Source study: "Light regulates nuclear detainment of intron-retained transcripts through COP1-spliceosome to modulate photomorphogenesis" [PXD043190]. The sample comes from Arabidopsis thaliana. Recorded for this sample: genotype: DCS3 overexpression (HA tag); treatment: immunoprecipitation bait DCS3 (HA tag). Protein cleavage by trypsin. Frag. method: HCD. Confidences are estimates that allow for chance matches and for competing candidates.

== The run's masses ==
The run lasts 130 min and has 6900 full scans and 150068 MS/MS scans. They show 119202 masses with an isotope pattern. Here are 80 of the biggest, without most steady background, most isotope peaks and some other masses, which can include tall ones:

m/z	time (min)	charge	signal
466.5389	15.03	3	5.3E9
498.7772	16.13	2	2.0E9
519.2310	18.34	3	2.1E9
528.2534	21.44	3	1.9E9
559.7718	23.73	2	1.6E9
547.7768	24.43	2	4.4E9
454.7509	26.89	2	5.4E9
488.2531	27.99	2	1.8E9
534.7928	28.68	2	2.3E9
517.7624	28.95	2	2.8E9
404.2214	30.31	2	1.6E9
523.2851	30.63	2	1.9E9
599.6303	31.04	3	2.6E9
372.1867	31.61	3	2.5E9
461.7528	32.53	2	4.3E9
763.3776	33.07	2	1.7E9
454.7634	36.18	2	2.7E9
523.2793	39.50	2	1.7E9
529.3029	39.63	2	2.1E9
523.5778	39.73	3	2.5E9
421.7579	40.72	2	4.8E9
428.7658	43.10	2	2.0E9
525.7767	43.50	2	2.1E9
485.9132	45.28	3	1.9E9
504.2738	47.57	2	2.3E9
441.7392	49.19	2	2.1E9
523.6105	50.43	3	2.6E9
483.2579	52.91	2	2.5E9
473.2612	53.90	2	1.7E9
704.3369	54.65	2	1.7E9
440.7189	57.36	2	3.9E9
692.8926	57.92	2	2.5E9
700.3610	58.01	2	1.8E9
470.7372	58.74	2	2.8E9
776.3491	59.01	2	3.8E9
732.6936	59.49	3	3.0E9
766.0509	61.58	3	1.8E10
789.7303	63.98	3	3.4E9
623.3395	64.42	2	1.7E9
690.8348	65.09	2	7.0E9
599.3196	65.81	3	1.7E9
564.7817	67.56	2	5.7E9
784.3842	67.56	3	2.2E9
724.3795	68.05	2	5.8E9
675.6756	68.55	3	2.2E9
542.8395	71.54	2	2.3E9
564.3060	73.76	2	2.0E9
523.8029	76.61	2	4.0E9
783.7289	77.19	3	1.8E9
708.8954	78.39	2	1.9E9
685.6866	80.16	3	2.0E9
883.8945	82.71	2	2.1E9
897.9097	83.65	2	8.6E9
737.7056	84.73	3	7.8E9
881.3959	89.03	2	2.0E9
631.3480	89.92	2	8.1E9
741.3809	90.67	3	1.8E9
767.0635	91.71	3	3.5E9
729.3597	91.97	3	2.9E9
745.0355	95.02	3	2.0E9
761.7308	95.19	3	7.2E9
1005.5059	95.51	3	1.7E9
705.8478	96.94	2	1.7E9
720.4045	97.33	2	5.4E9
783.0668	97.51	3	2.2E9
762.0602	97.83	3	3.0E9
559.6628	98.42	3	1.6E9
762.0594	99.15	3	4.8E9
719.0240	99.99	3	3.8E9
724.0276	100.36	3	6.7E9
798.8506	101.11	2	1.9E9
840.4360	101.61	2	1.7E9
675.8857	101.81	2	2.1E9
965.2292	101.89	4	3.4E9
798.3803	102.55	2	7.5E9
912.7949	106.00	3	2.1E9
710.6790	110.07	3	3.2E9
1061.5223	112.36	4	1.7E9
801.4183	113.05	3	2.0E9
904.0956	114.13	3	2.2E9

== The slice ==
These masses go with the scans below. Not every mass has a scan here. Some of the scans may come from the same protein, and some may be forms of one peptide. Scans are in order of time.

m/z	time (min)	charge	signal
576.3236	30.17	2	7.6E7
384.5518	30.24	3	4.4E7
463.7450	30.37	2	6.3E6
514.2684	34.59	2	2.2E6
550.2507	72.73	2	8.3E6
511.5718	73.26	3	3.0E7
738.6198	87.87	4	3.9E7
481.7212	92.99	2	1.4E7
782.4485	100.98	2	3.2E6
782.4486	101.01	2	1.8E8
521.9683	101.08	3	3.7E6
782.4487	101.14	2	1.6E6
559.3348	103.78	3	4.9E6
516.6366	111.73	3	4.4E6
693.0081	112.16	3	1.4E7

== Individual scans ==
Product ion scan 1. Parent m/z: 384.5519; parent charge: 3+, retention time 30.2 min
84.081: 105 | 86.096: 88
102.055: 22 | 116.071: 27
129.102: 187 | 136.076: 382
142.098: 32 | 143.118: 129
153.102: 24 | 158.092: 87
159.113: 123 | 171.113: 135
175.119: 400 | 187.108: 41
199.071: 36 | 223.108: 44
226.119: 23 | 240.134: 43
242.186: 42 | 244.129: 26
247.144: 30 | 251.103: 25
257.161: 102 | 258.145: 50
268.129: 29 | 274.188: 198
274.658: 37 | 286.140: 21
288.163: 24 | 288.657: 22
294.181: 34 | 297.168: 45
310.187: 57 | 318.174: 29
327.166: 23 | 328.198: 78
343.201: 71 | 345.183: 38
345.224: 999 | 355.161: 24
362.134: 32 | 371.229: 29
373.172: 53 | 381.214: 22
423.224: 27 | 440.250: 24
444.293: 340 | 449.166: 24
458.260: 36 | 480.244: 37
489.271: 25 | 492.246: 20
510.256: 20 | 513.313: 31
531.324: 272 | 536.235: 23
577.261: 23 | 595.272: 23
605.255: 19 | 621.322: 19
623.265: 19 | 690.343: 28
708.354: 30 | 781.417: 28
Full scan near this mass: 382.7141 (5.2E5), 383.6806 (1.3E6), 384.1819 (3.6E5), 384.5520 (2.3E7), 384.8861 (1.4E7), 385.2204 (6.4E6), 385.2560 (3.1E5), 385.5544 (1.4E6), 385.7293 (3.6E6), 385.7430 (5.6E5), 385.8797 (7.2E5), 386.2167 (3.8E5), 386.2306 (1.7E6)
Peptide call: LKESYSVAVR
Confidence: 0.98
From: Pre-mRNA-processing-splicing factor 8A (PRP8A, Q9SSD2)
Marked peaks:
84.081,immonium K-NH3
86.096,immonium L/I
102.055,immonium E
136.076,immonium Y
143.118,int. VA-CO
158.092,y1-NH3
159.113,int. SV-CO
171.113,int. VA
175.119,y1
187.108,int. SV
223.108,int. SY-CO
240.134,int. KE-H2O
242.186,b2
251.103,int. SY
257.161,y2-NH3
258.145,int. KE
274.188,y2
328.198,y3-NH3
345.224,y3
371.229,b3
440.250,b4-H2O
444.293,y4
458.260,b4
489.271,b9^2+
513.313,y5-H2O
531.324,y5
621.322,b5
690.343,b6-H2O
708.354,b6
781.417,y7

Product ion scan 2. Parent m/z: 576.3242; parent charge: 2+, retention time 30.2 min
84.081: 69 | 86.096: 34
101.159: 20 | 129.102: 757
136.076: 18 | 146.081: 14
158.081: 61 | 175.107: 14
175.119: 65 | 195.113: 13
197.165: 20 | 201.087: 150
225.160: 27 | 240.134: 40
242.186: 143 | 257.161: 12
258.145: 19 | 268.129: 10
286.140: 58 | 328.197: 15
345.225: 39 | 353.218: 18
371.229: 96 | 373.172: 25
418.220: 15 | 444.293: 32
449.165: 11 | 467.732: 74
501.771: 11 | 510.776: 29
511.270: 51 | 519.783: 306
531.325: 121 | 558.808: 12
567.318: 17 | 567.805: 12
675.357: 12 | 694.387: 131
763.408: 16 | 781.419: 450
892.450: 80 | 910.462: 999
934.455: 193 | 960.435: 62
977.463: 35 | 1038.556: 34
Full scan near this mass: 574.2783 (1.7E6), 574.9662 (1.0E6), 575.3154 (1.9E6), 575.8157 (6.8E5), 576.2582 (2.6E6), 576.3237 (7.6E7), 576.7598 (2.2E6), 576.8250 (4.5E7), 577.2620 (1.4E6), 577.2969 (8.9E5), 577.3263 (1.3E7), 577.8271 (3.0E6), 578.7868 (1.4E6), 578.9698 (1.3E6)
The same neutral mass as scan 1, at another charge and at about the same time. Recurring here: scan 1's b2, b3, y1, y3, y4, y5 and y7.
Peptide call: LKESYSVAVR
Confidence: 0.99
From: Pre-mRNA-processing-splicing factor 8A (PRP8A, Q9SSD2)
Marked peaks:
84.081,immonium K-NH3
86.096,immonium L/I
136.076,immonium Y
175.119,y1
225.160,b2-NH3
240.134,int. KE-H2O
242.186,b2
257.161,y2-NH3
258.145,int. KE
328.197,y3-NH3
345.225,y3
353.218,b3-H2O
371.229,b3
444.293,y4
510.776,y9-H2O^2+
511.270,y9-NH3^2+
519.783,y9^2+
531.325,y5
567.318,precursor-H2O^2+
694.387,y6
763.408,y7-H2O
781.419,y7
892.450,y8-H2O
910.462,y8
1038.556,y9

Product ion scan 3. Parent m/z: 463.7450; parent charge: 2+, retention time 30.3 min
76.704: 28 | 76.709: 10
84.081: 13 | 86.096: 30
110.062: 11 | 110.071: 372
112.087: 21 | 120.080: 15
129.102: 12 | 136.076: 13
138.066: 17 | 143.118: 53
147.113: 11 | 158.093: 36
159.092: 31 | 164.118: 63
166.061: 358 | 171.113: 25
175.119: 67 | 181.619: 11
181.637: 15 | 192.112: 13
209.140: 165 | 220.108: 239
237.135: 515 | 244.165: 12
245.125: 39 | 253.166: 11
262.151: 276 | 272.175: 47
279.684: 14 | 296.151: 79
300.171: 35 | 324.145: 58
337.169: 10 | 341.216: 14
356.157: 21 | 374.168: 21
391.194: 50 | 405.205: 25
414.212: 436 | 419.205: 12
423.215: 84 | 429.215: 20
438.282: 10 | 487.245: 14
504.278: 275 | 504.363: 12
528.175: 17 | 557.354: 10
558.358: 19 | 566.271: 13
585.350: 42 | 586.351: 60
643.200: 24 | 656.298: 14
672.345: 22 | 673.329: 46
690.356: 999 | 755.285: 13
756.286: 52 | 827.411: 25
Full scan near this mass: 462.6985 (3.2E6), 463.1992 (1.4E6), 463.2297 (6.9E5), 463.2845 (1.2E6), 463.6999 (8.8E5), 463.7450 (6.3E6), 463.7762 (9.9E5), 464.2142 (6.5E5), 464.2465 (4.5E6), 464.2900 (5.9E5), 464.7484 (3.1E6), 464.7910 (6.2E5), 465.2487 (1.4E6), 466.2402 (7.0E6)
Peptide call: VHWLESR
Confidence: 0.99
From: Pre-mRNA-processing-splicing factor 8A (PRP8A, Q9SSD2)
Marked peaks:
86.096,immonium L/I
110.071,immonium H
112.087,immonium R-NH3
158.093,y1-NH3
159.092,immonium W
175.119,y1
209.140,a2
237.135,b2
245.125,y2-NH3
262.151,y2
272.175,int. WL-CO
296.151,int. HW-CO
300.171,int. WL
324.145,int. HW
337.169,y5-NH3^2+
374.168,y3-NH3
391.194,y3
405.205,b3-H2O
414.212,y6^2+
423.215,b3
429.215,int. WLE
504.278,y4
566.271,int. HWLE
672.345,y5-H2O
673.329,y5-NH3
690.356,y5
827.411,y6

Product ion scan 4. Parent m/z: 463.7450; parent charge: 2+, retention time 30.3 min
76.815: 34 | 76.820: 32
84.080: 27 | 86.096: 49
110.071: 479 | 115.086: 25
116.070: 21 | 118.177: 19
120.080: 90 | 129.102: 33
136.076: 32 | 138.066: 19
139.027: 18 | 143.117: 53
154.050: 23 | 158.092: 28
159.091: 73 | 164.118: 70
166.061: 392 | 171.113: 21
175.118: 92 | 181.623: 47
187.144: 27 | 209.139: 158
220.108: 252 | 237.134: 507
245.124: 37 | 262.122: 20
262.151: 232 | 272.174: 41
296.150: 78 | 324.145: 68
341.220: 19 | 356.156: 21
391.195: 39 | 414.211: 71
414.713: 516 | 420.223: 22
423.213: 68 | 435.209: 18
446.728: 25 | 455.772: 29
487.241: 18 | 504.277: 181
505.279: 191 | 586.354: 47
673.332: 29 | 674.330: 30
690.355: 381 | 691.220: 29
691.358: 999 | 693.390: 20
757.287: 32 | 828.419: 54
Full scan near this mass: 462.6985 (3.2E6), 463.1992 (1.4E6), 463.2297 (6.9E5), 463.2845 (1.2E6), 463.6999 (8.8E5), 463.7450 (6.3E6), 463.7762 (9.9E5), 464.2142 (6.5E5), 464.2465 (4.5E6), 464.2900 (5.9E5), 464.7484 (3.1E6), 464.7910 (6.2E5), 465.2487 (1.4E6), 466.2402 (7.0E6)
Same precursor as scan 3 and at about the same time. Recurring here: that scan's b2, b3, y1, y2, y3, y4, y5 and y6^2+.
Peptide call: VHWLESR
Confidence: 0.99
From: Pre-mRNA-processing-splicing factor 8A (PRP8A, Q9SSD2)
Marked peaks:
86.096,immonium L/I
110.071,immonium H
158.092,y1-NH3
159.091,immonium W
175.118,y1
209.139,a2
237.134,b2
245.124,y2-NH3
262.151,y2
296.150,int. HW-CO
324.145,int. HW
391.195,y3
414.211,y6^2+
423.213,b3
504.277,y4
673.332,y5-NH3
690.355,y5

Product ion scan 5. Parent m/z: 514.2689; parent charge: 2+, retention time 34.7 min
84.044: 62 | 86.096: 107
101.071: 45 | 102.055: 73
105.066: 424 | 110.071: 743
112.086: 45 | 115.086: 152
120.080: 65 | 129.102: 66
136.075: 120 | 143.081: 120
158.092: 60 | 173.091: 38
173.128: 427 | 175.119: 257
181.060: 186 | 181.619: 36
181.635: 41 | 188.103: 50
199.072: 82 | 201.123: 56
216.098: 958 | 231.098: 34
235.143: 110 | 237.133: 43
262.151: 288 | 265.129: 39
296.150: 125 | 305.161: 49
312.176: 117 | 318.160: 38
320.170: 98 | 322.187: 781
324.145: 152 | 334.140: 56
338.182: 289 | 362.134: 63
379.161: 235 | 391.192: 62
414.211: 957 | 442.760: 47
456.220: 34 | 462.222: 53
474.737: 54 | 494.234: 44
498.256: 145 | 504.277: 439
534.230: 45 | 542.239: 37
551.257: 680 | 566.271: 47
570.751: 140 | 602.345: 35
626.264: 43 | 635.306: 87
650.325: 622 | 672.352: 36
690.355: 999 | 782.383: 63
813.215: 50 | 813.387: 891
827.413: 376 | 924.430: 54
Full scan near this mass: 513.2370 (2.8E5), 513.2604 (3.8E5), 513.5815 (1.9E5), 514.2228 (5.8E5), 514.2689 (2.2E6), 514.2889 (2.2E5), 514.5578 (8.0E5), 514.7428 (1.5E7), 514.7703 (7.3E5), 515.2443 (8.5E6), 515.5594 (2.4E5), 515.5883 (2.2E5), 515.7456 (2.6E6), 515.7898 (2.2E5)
Against scan 3, the neutral mass is about 101.05 Da heavier. The peaks in common include scan 3's y1, y2, y3, y4, y5, y6 and y6^2+. Shifted by that mass: scan 3's b2 to 338.182 (b3 here).
Peptide call: TVHWLESR
Confidence: 0.99
From: Pre-mRNA-processing-splicing factor 8A (PRP8A, Q9SSD2)
Marked peaks:
84.044,immonium E-H2O
86.096,immonium L/I
102.055,immonium E
110.071,immonium H
112.086,immonium R-NH3
158.092,y1-NH3
173.128,a2
175.119,y1
201.123,b2
237.133,int. VH
262.151,y2
296.150,int. HW-CO
320.170,b3-H2O
324.145,int. HW
338.182,b3
391.192,y3
414.211,y6^2+
504.277,y4
566.271,int. HWLE
690.355,y5
827.413,y6

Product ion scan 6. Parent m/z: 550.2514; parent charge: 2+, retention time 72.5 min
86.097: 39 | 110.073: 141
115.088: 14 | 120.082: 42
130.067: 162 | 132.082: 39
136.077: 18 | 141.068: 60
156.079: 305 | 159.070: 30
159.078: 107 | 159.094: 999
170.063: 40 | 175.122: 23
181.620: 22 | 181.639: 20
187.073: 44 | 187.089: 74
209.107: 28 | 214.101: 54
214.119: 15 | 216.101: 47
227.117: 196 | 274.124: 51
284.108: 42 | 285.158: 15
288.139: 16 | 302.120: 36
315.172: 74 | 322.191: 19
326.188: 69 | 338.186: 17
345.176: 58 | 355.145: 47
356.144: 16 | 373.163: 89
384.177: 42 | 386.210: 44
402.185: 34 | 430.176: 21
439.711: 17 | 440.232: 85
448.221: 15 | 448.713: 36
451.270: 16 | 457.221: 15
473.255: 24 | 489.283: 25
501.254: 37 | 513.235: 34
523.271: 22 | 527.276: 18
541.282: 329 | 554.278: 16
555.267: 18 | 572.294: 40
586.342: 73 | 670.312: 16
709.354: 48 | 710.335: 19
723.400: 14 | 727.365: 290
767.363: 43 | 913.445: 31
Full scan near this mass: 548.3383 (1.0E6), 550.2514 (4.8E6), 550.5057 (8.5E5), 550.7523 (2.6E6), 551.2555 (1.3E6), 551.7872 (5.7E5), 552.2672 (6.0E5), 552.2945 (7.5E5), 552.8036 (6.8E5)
Peptide call: ADWWTNVAH
Confidence: 0.99
From: Pre-mRNA-processing-splicing factor 8A (PRP8A, Q9SSD2) (or a close relative)
Marked peaks:
110.073,immonium H
156.079,y1
159.078,a2
159.094,immonium W
187.073,b2
209.107,y2-H2O
216.101,int. TN
227.117,y2
274.124,int. DW-CO
285.158,int. NVA
288.139,int. WT
302.120,int. DW
315.172,int. TNV
326.188,y3
355.145,b3-H2O
386.210,int. TNVA
402.185,int. WTN
440.232,y4
448.221,y7-H2O^2+
448.713,y7-NH3^2+
501.254,int. WTNV
523.271,y5-H2O
541.282,y5
709.354,y6-H2O
710.335,y6-NH3
727.365,y6
913.445,y7

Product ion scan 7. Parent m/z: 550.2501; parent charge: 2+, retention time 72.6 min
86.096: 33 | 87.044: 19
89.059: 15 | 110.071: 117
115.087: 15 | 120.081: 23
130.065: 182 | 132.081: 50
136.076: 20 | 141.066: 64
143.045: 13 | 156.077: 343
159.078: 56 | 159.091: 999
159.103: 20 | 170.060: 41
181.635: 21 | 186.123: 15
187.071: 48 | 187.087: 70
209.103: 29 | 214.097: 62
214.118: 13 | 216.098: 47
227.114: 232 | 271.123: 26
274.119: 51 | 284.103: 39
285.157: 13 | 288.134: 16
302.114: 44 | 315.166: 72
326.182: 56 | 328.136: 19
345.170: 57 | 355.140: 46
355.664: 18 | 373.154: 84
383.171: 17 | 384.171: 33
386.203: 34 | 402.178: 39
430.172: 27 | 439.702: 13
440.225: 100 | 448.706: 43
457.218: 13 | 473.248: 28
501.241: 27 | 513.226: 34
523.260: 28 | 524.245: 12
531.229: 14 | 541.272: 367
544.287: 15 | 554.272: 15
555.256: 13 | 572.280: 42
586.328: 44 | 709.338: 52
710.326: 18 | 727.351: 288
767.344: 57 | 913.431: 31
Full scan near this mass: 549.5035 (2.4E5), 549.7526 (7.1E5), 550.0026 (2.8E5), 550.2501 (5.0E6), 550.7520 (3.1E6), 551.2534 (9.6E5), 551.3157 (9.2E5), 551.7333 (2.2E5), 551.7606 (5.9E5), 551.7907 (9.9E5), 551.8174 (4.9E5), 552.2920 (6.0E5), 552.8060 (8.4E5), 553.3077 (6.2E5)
The same precursor as scan 6 and at about the same time. Recurring here: that scan's b2, y1, y2, y3, y4, y5, y6 and y7.
Peptide call: ADWWTNVAH
Confidence: 0.99
From: Pre-mRNA-processing-splicing factor 8A (PRP8A, Q9SSD2) (or a close relative)
Marked peaks:
110.071,immonium H
156.077,y1
159.078,a2
159.091,immonium W
186.123,int. NV-CO
187.071,b2
209.103,y2-H2O
214.118,int. NV
216.098,int. TN
227.114,y2
274.119,int. DW-CO
285.157,int. NVA
288.134,int. WT
302.114,int. DW
315.166,int. TNV
326.182,y3
355.140,b3-H2O
355.664,y6-NH3^2+
373.154,b3
386.203,int. TNVA
402.178,int. WTN
440.225,y4
448.706,y7-NH3^2+
457.218,y7^2+
501.241,int. WTNV
523.260,y5-H2O
524.245,y5-NH3
541.272,y5
709.338,y6-H2O
710.326,y6-NH3
727.351,y6
913.431,y7

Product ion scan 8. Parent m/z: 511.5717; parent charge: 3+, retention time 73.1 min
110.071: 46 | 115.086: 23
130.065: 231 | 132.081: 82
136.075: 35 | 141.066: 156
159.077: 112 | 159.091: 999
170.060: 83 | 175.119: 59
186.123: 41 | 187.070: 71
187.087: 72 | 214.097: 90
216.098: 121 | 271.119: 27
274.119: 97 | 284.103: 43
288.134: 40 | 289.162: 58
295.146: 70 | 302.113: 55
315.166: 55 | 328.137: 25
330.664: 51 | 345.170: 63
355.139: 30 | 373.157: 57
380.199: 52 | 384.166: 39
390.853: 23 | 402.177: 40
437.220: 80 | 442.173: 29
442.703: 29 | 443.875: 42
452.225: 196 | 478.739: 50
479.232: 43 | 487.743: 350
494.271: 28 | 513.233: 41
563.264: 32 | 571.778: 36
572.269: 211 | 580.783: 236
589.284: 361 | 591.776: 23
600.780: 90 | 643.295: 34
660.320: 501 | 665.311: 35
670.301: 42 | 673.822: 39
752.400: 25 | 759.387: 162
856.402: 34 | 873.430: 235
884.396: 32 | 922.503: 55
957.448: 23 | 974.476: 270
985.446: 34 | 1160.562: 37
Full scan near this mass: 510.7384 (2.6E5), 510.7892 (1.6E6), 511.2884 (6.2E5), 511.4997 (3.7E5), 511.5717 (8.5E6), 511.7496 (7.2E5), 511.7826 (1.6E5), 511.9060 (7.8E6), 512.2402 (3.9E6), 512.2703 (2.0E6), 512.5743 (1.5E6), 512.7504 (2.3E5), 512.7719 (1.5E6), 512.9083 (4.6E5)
Compared with scan 6, this peptide measures about 433.21 Da heavier. The peaks in common include scan 6's b2. Shifted by that mass: that scan's y1 to 589.284 (y4 here), y2 to 660.320 (y5 here), y3 to 759.387 (y6 here), y4 to 873.430 (y7 here), y5 to 974.476 (y8 here).
Peptide call: ADWWTNVAHYNR
Confidence: 0.99
From: Pre-mRNA-processing-splicing factor 8A (PRP8A, Q9SSD2) (or a close relative)
Marked peaks:
110.071,immonium H
136.075,immonium Y
159.077,a2
159.091,immonium W
175.119,y1
187.070,b2
216.098,int. TN
274.119,int. DW-CO
288.134,int. WT
289.162,y2
295.146,y4^2+
302.113,int. DW
315.166,int. TNV
330.664,y5^2+
355.139,b3-H2O
380.199,y6^2+
384.166,int. WTN-H2O
402.177,int. WTN
437.220,y7^2+
452.225,y3
478.739,y8-H2O^2+
479.232,y8-NH3^2+
487.743,y8^2+
571.778,y9-H2O^2+
572.269,y9-NH3^2+
580.783,y9^2+
589.284,y4
643.295,y5-NH3
660.320,y5
665.311,y10-NH3^2+
673.822,y10^2+
759.387,y6
856.402,y7-NH3
873.430,y7
957.448,y8-NH3
974.476,y8
1160.562,y9

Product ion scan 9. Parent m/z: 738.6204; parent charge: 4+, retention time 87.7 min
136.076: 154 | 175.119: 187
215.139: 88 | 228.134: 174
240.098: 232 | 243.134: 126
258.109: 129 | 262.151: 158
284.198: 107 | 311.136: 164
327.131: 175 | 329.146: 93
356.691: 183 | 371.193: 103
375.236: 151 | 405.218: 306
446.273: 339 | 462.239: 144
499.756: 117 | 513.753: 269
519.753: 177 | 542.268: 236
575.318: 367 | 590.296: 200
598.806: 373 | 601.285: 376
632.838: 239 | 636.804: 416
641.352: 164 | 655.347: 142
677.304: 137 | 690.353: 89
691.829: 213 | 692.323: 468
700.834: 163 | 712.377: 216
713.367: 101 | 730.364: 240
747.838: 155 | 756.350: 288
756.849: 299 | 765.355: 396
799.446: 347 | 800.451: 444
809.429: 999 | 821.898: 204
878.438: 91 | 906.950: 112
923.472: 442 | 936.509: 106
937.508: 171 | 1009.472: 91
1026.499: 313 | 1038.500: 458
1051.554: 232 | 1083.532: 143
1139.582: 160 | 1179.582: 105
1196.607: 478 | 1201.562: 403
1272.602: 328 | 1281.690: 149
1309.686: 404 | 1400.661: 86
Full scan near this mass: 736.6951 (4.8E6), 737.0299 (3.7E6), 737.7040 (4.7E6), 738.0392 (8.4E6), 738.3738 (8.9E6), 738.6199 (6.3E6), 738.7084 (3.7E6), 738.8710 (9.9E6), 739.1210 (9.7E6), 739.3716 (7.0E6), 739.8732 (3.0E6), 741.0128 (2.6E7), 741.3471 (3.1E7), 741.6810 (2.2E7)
Peptide call: LNQQQREELGLIEQAYDNPHEALSR
Confidence: 0.99
From: Pre-mRNA-processing-splicing factor 8A (PRP8A, Q9SSD2)
Marked peaks:
136.076,immonium Y
175.119,y1
215.139,int. EL-CO
228.134,b2
240.098,int. EQ-H2O
243.134,int. EL
258.109,int. EQ
262.151,y2
284.198,int. LGL
311.136,int. EQA-H2O
327.131,int. DNP
329.146,int. EQA
356.691,y6^2+
371.193,int. IEQ
375.236,y3
405.218,y7^2+
446.273,y4
462.239,y8^2+
513.753,b8^2+
519.753,y9^2+
542.268,int. QQRE
575.318,y5
590.296,b10-NH3^2+
598.806,b10^2+
601.285,y10^2+
636.804,y11^2+
655.347,b11^2+
691.829,y12-H2O^2+
692.323,y12-NH3^2+
700.834,y12^2+
712.377,y6
756.350,y13-H2O^2+
756.849,y13-H2O^2+ isotope
765.355,y13^2+
809.429,y7
821.898,y14^2+
878.438,y15^2+
906.950,y16^2+
923.472,y8
1009.472,b8-NH3
1026.499,b8
1038.500,y9
1083.532,y19-H2O^2+
1139.582,b9
1179.582,b10-NH3
1196.607,b10
1201.562,y10
1272.602,y11
1281.690,a11
1309.686,b11
1400.661,y12

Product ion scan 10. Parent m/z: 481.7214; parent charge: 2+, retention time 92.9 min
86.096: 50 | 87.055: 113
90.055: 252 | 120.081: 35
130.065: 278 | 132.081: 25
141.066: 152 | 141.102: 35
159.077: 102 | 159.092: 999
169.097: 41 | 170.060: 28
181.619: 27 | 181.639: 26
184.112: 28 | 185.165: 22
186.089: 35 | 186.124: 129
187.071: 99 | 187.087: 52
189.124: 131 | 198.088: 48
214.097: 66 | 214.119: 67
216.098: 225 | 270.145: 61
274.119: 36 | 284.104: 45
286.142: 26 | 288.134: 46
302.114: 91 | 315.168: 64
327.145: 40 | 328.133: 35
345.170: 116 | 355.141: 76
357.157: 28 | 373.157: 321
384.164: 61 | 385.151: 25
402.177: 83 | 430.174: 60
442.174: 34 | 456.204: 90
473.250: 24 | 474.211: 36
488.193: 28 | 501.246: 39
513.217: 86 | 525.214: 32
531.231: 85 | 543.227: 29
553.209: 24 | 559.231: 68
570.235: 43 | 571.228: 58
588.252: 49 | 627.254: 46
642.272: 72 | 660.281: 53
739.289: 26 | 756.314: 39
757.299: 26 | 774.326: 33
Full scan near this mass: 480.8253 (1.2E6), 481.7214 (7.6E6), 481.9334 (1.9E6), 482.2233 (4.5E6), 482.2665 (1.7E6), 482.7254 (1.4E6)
Against scan 7, the neutral mass is about 137.06 Da lighter. The peaks in common include scan 7's b2 and b3. Moved by the same mass: that scan's y2 to 90.055 (y1 here), y3 to 189.124 (y2 here).
Peptide call: ADWWTNVA
Confidence: 0.99
From: Pre-mRNA-processing-splicing factor 8A (PRP8A, Q9SSD2) (or a close relative)
Marked peaks:
87.055,immonium N
90.055,y1
159.077,a2
159.092,immonium W
186.124,int. NV-CO
187.071,b2
189.124,y2
198.088,int. TN-H2O
214.119,int. NV
216.098,int. TN
274.119,int. DW-CO
286.142,y3-NH3
288.134,int. WT
302.114,int. DW
315.168,int. TNV
355.141,b3-H2O
373.157,b3
402.177,int. WTN
456.204,int. WWT-H2O
474.211,int. WWT
488.193,int. DWW
501.246,int. WTNV
559.231,b4
642.272,b5-H2O
660.281,b5
756.314,b6-H2O
757.299,b6-NH3
774.326,b6

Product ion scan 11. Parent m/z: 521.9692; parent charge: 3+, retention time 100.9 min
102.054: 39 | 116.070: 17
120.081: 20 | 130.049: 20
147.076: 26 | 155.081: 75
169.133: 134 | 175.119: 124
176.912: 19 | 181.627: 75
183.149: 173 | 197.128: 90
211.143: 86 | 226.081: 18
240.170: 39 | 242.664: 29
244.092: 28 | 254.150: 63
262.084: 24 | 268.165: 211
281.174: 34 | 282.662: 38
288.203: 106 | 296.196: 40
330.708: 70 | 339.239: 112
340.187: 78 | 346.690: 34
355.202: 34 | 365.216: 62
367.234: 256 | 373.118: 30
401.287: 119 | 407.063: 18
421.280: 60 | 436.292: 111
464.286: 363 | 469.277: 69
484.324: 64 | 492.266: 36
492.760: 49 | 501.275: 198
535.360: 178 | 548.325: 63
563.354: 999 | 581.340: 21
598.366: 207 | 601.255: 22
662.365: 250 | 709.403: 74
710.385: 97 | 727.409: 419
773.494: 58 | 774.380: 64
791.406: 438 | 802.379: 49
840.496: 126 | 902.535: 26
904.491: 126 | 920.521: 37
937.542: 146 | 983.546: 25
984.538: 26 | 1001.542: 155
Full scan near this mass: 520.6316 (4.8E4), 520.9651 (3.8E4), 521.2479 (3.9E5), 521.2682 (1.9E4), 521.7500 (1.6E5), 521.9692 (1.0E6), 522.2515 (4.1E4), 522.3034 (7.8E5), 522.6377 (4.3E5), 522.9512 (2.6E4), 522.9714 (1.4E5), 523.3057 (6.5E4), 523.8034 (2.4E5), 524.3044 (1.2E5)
Peptide call: VPGLPVPIENM[Oxidation]ILR
Confidence: 0.98
From: Pre-mRNA-processing-splicing factor 8A (PRP8A, Q9SSD2)
Marked peaks:
102.054,immonium E
155.081,int. PG
169.133,a2
175.119,y1
183.149,int. LP-CO
197.128,b2
211.143,int. LP
226.081,int. EN-H2O
244.092,int. EN
254.150,b3
262.084,int. NM[Oxidation]
268.165,int. PGL
288.203,y2
339.239,a4
340.187,int. PIE
365.216,int. PGLP
367.234,b4
401.287,y3
436.292,a5
464.286,b5
469.277,y8-CH4SO^2+
484.324,y4-CH4SO
492.266,y8-H2O^2+
492.760,y8-NH3^2+
501.275,y8^2+
535.360,a6
548.325,y4
563.354,b6
598.366,y5-CH4SO
662.365,y5
727.409,y6-CH4SO
773.494,b8
774.380,y6-NH3
791.406,y6
840.496,y7-CH4SO
902.535,b9
904.491,y7
937.542,y8-CH4SO
1001.542,y8

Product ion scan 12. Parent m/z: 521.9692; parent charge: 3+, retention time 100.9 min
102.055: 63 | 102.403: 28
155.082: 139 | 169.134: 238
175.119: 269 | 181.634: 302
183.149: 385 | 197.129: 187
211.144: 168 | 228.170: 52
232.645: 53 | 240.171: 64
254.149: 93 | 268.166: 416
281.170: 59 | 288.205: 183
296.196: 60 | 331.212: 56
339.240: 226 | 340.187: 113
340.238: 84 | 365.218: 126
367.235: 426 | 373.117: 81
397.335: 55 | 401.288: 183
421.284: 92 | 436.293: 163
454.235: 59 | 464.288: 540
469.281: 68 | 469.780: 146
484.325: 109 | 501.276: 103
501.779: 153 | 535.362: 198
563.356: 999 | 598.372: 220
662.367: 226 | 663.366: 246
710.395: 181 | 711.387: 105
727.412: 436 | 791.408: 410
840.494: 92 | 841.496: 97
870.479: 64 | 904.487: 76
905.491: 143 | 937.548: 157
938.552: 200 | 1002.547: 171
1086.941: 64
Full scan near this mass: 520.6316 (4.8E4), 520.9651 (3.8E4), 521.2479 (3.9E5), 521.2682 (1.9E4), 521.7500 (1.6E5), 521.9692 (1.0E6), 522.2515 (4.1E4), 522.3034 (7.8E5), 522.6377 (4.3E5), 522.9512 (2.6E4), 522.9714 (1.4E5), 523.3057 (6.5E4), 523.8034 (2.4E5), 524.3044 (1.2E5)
Same precursor as scan 11 and at about the same time. The peaks in common include that scan's b6, y1, y2, y3, y5, y6, y7 and y8^2+.
Peptide call: VPGLPVPIENM[Oxidation]ILR
Confidence: 0.98
From: Pre-mRNA-processing-splicing factor 8A (PRP8A, Q9SSD2)
Marked peaks:
102.055,immonium E
155.082,int. PG
169.134,a2
175.119,y1
183.149,int. LP-CO
197.129,b2
211.144,int. LP
254.149,b3
268.166,int. PGL
288.205,y2
339.240,a4
340.187,int. PIE
365.218,int. PGLP
367.235,b4
401.288,y3
436.293,a5
464.288,b5
469.281,y8-CH4SO^2+
484.325,y4-CH4SO
501.276,y8^2+
535.362,a6
563.356,b6
598.372,y5-CH4SO
662.367,y5
727.412,y6-CH4SO
791.408,y6
840.494,y7-CH4SO
841.496,y7-CH4SO isotope
904.487,y7
937.548,y8-CH4SO

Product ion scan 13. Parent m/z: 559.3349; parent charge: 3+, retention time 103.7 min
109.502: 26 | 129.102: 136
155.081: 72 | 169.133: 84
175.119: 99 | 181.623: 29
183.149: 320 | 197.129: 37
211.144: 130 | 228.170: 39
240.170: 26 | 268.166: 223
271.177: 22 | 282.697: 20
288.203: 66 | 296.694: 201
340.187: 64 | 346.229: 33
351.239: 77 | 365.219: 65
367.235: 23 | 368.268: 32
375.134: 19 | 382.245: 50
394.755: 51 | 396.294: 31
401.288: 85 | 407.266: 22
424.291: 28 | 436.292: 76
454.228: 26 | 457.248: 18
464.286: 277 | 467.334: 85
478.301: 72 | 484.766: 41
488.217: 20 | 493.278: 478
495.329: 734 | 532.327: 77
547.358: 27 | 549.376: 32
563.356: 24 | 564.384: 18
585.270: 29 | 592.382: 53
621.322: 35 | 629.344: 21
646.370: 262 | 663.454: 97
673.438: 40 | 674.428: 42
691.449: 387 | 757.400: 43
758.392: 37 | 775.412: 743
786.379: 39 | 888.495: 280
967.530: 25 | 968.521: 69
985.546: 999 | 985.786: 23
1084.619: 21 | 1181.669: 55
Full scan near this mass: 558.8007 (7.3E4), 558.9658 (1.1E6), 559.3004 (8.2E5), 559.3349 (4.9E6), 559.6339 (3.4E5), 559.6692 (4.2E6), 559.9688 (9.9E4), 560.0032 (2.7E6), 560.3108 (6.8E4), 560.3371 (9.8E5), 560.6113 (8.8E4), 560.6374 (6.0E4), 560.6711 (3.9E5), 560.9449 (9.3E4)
Compared with scan 11, the neutral mass is about 112.10 Da heavier. The peaks in common include that scan's y1, y2 and y3.
Peptide call: KVPGLPVPIENMILR
Confidence: 0.99
From: Pre-mRNA-processing-splicing factor 8A (PRP8A, Q9SSD2)
Marked peaks:
155.081,int. PG
169.133,int. VP-CO
175.119,y1
197.129,int. VP
211.144,b2-NH3
228.170,b2
268.166,int. PGL
271.177,y2-NH3
288.203,y2
296.694,b6^2+
340.187,int. PIE
346.229,b7^2+
365.219,b4-NH3
367.235,int. VPGL
375.134,int. ENM
382.245,b4
394.755,b8^2+
401.288,y3
407.266,int. LPVP
454.228,int. PIEN
464.286,int. PGLPV
467.334,a5
478.301,b5-NH3
484.766,y8-NH3^2+
488.217,int. IENM
493.278,y8^2+
495.329,b5
532.327,y4
564.384,a6
585.270,int. PIENM
592.382,b6
629.344,y5-NH3
646.370,y5
663.454,a7
673.438,b7-H2O
674.428,b7-NH3
691.449,b7
757.400,y6-H2O
758.392,y6-NH3
775.412,y6
888.495,y7
967.530,y8-H2O
968.521,y8-NH3
985.546,y8
1084.619,y9
1181.669,y10

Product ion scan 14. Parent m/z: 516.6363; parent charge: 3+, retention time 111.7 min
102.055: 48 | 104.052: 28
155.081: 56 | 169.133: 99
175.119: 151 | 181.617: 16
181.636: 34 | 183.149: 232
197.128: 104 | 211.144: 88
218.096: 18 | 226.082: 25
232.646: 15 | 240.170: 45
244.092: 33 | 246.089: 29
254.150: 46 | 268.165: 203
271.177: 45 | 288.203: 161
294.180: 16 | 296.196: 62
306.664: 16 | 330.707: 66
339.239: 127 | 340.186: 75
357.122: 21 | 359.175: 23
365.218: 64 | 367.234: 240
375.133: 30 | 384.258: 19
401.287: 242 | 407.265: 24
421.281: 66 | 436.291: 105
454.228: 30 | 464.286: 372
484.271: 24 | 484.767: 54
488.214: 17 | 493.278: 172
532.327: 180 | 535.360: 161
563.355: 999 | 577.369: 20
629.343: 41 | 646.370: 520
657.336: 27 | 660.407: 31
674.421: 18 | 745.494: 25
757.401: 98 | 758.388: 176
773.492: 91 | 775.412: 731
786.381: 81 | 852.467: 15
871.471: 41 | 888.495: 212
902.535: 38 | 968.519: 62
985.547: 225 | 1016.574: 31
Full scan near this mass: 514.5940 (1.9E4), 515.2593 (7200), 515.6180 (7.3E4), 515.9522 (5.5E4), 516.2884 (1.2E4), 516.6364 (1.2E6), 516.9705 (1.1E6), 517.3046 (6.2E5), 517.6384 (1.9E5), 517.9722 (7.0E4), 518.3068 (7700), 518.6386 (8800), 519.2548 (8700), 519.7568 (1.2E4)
Against scan 11, this peptide measures about 16.00 Da lighter. The peaks in common include that scan's b4, b5, b6, b8, b9, y1, y2 and y3. Moved by the same mass: that scan's y4 to 532.327, y5 to 646.370, y6 to 775.412, y7 to 888.495, y8 to 985.547.
Peptide call: VPGLPVPIENMILR
Confidence: 0.95
From: Pre-mRNA-processing-splicing factor 8A (PRP8A, Q9SSD2)
Marked peaks:
102.055,immonium E
104.052,immonium M
155.081,int. PG
169.133,a2
175.119,y1
183.149,int. LP-CO
197.128,b2
211.144,int. LP
218.096,int. NM-CO
226.082,int. EN-H2O
244.092,int. EN
246.089,int. NM
254.150,b3
268.165,int. PGL
271.177,y2-NH3
288.203,y2
294.180,int. PVP
339.239,a4
340.186,int. PIE
357.122,int. ENM-H2O
359.175,int. NMI
365.218,int. PGLP
367.234,b4
375.133,int. ENM
384.258,y3-NH3
401.287,y3
407.265,int. LPVP
436.291,a5
454.228,int. PIEN
464.286,b5
484.271,y8-H2O^2+
484.767,y8-NH3^2+
488.214,int. IENM
493.278,y8^2+
532.327,y4
535.360,a6
563.355,b6
629.343,y5-NH3
646.370,y5
660.407,b7
745.494,a8
757.401,y6-H2O
758.388,y6-NH3
773.492,b8
775.412,y6
871.471,y7-NH3
888.495,y7
902.535,b9
968.519,y8-NH3
985.547,y8
1016.574,b10

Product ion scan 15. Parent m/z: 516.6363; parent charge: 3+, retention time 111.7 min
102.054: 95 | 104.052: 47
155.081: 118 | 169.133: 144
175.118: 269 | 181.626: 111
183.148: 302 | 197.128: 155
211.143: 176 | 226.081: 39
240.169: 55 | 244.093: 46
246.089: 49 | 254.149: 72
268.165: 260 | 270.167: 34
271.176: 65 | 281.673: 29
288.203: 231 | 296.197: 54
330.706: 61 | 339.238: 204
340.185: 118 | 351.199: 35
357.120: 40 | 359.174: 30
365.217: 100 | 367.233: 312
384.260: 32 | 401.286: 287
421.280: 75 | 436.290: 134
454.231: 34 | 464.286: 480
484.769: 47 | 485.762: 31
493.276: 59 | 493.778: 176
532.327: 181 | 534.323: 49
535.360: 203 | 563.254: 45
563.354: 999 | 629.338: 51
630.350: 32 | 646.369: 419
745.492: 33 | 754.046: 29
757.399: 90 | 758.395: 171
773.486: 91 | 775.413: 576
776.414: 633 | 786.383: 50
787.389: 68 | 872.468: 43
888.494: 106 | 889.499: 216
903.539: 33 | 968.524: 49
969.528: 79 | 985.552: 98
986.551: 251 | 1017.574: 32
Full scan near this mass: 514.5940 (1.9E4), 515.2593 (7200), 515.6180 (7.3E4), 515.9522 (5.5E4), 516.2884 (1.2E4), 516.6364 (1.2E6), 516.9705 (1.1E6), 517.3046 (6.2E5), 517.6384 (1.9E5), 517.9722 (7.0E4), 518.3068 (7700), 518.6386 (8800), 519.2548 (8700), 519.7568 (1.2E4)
The same precursor as scan 14 and at about the same time. Recurring here: scan 14's y2, y3, y4, y5, y6, y7, y8 and y8^2+.
Peptide call: VPGLPVPIENMILR
Confidence: 0.99
From: Pre-mRNA-processing-splicing factor 8A (PRP8A, Q9SSD2)
Marked peaks:
102.054,immonium E
104.052,immonium M
155.081,int. PG
169.133,a2
175.118,y1
183.148,int. LP-CO
197.128,b2
211.143,int. LP
226.081,int. EN-H2O
244.093,int. EN
246.089,int. NM
254.149,b3
268.165,int. PGL
271.176,y2-NH3
288.203,y2
339.238,a4
340.185,int. PIE
359.174,int. NMI
365.217,int. PGLP
367.233,b4
384.260,y3-NH3
401.286,y3
436.290,a5
454.231,int. PIEN
464.286,b5
484.769,y8-NH3^2+
493.276,y8^2+
532.327,y4
535.360,a6
563.354,b6
629.338,y5-NH3
646.369,y5
745.492,a8
757.399,y6-H2O
773.486,b8
775.413,y6
888.494,y7
968.524,y8-NH3
985.552,y8

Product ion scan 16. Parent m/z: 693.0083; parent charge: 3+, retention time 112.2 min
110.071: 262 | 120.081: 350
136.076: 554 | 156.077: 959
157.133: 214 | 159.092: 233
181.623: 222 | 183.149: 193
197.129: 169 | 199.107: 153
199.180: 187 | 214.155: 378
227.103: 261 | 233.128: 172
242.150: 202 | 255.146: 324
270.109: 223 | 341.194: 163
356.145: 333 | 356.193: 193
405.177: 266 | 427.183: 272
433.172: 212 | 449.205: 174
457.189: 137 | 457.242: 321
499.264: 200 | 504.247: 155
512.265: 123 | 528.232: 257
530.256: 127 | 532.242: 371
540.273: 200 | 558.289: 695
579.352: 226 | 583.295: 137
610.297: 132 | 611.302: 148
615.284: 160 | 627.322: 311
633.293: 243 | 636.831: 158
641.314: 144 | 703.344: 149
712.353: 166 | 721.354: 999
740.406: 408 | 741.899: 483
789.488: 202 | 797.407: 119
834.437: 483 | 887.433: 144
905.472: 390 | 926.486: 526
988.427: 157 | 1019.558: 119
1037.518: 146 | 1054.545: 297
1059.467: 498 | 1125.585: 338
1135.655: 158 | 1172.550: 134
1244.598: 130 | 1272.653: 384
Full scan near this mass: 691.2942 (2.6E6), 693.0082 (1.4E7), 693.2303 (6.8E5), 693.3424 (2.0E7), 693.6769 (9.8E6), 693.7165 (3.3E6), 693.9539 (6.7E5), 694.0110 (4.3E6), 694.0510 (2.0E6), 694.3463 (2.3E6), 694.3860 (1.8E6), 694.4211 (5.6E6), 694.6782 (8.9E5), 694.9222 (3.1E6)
Peptide call: DGPYVTPEEALAIYTTTVH
Confidence: 0.99
From: Pre-mRNA-processing-splicing factor 8A (PRP8A, Q9SSD2)
Marked peaks:
110.071,immonium H
136.076,immonium Y
156.077,y1
199.107,int. TP
227.103,int. PE
255.146,y2
270.109,b3
356.145,int. PEE
356.193,y3
405.177,a4
427.183,int. PEEA
433.172,b4
457.242,y4
504.247,a5
532.242,b5
540.273,y5-H2O
558.289,y5
611.302,int. PEEALA
615.284,b6-H2O
633.293,b6
703.344,y6-H2O
721.354,y6
834.437,y7
905.472,y8
988.427,b9
1059.467,b10
1172.550,b11

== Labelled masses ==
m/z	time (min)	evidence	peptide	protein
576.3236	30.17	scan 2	LKESYSVAVR	PRP8A
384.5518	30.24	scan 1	LKESYSVAVR	PRP8A
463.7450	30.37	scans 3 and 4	VHWLESR	PRP8A
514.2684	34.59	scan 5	TVHWLESR	PRP8A
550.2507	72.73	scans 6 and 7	ADWWTNVAH	PRP8A (or a close relative)
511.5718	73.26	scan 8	ADWWTNVAHYNR	PRP8A (or a close relative)
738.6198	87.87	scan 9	LNQQQREELGLIEQAYDNPHEALSR	PRP8A
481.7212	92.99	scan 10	ADWWTNVA	PRP8A (or a close relative)
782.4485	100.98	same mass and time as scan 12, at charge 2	VPGLPVPIENM[Oxidation]ILR	PRP8A
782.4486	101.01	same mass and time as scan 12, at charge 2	VPGLPVPIENM[Oxidation]ILR	PRP8A
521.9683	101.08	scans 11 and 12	VPGLPVPIENM[Oxidation]ILR	PRP8A
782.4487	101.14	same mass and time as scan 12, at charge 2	VPGLPVPIENM[Oxidation]ILR	PRP8A
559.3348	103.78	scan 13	KVPGLPVPIENMILR	PRP8A
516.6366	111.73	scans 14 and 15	VPGLPVPIENMILR	PRP8A
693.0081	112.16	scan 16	DGPYVTPEEALAIYTTTVH	PRP8A

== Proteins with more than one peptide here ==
- Scans 1, 2, 3, 4, 5, 6, 7, 8, 9, 10, 11, 12, 13, 14, 15 and 16: 10 peptides of Pre-mRNA-processing-splicing factor 8A (PRP8A, Q9SSD2). These scans cover residues 750-764, 770-781, 820-843 and 869-903 of its 2359 residues. 3 of the peptides could also come from a close relative.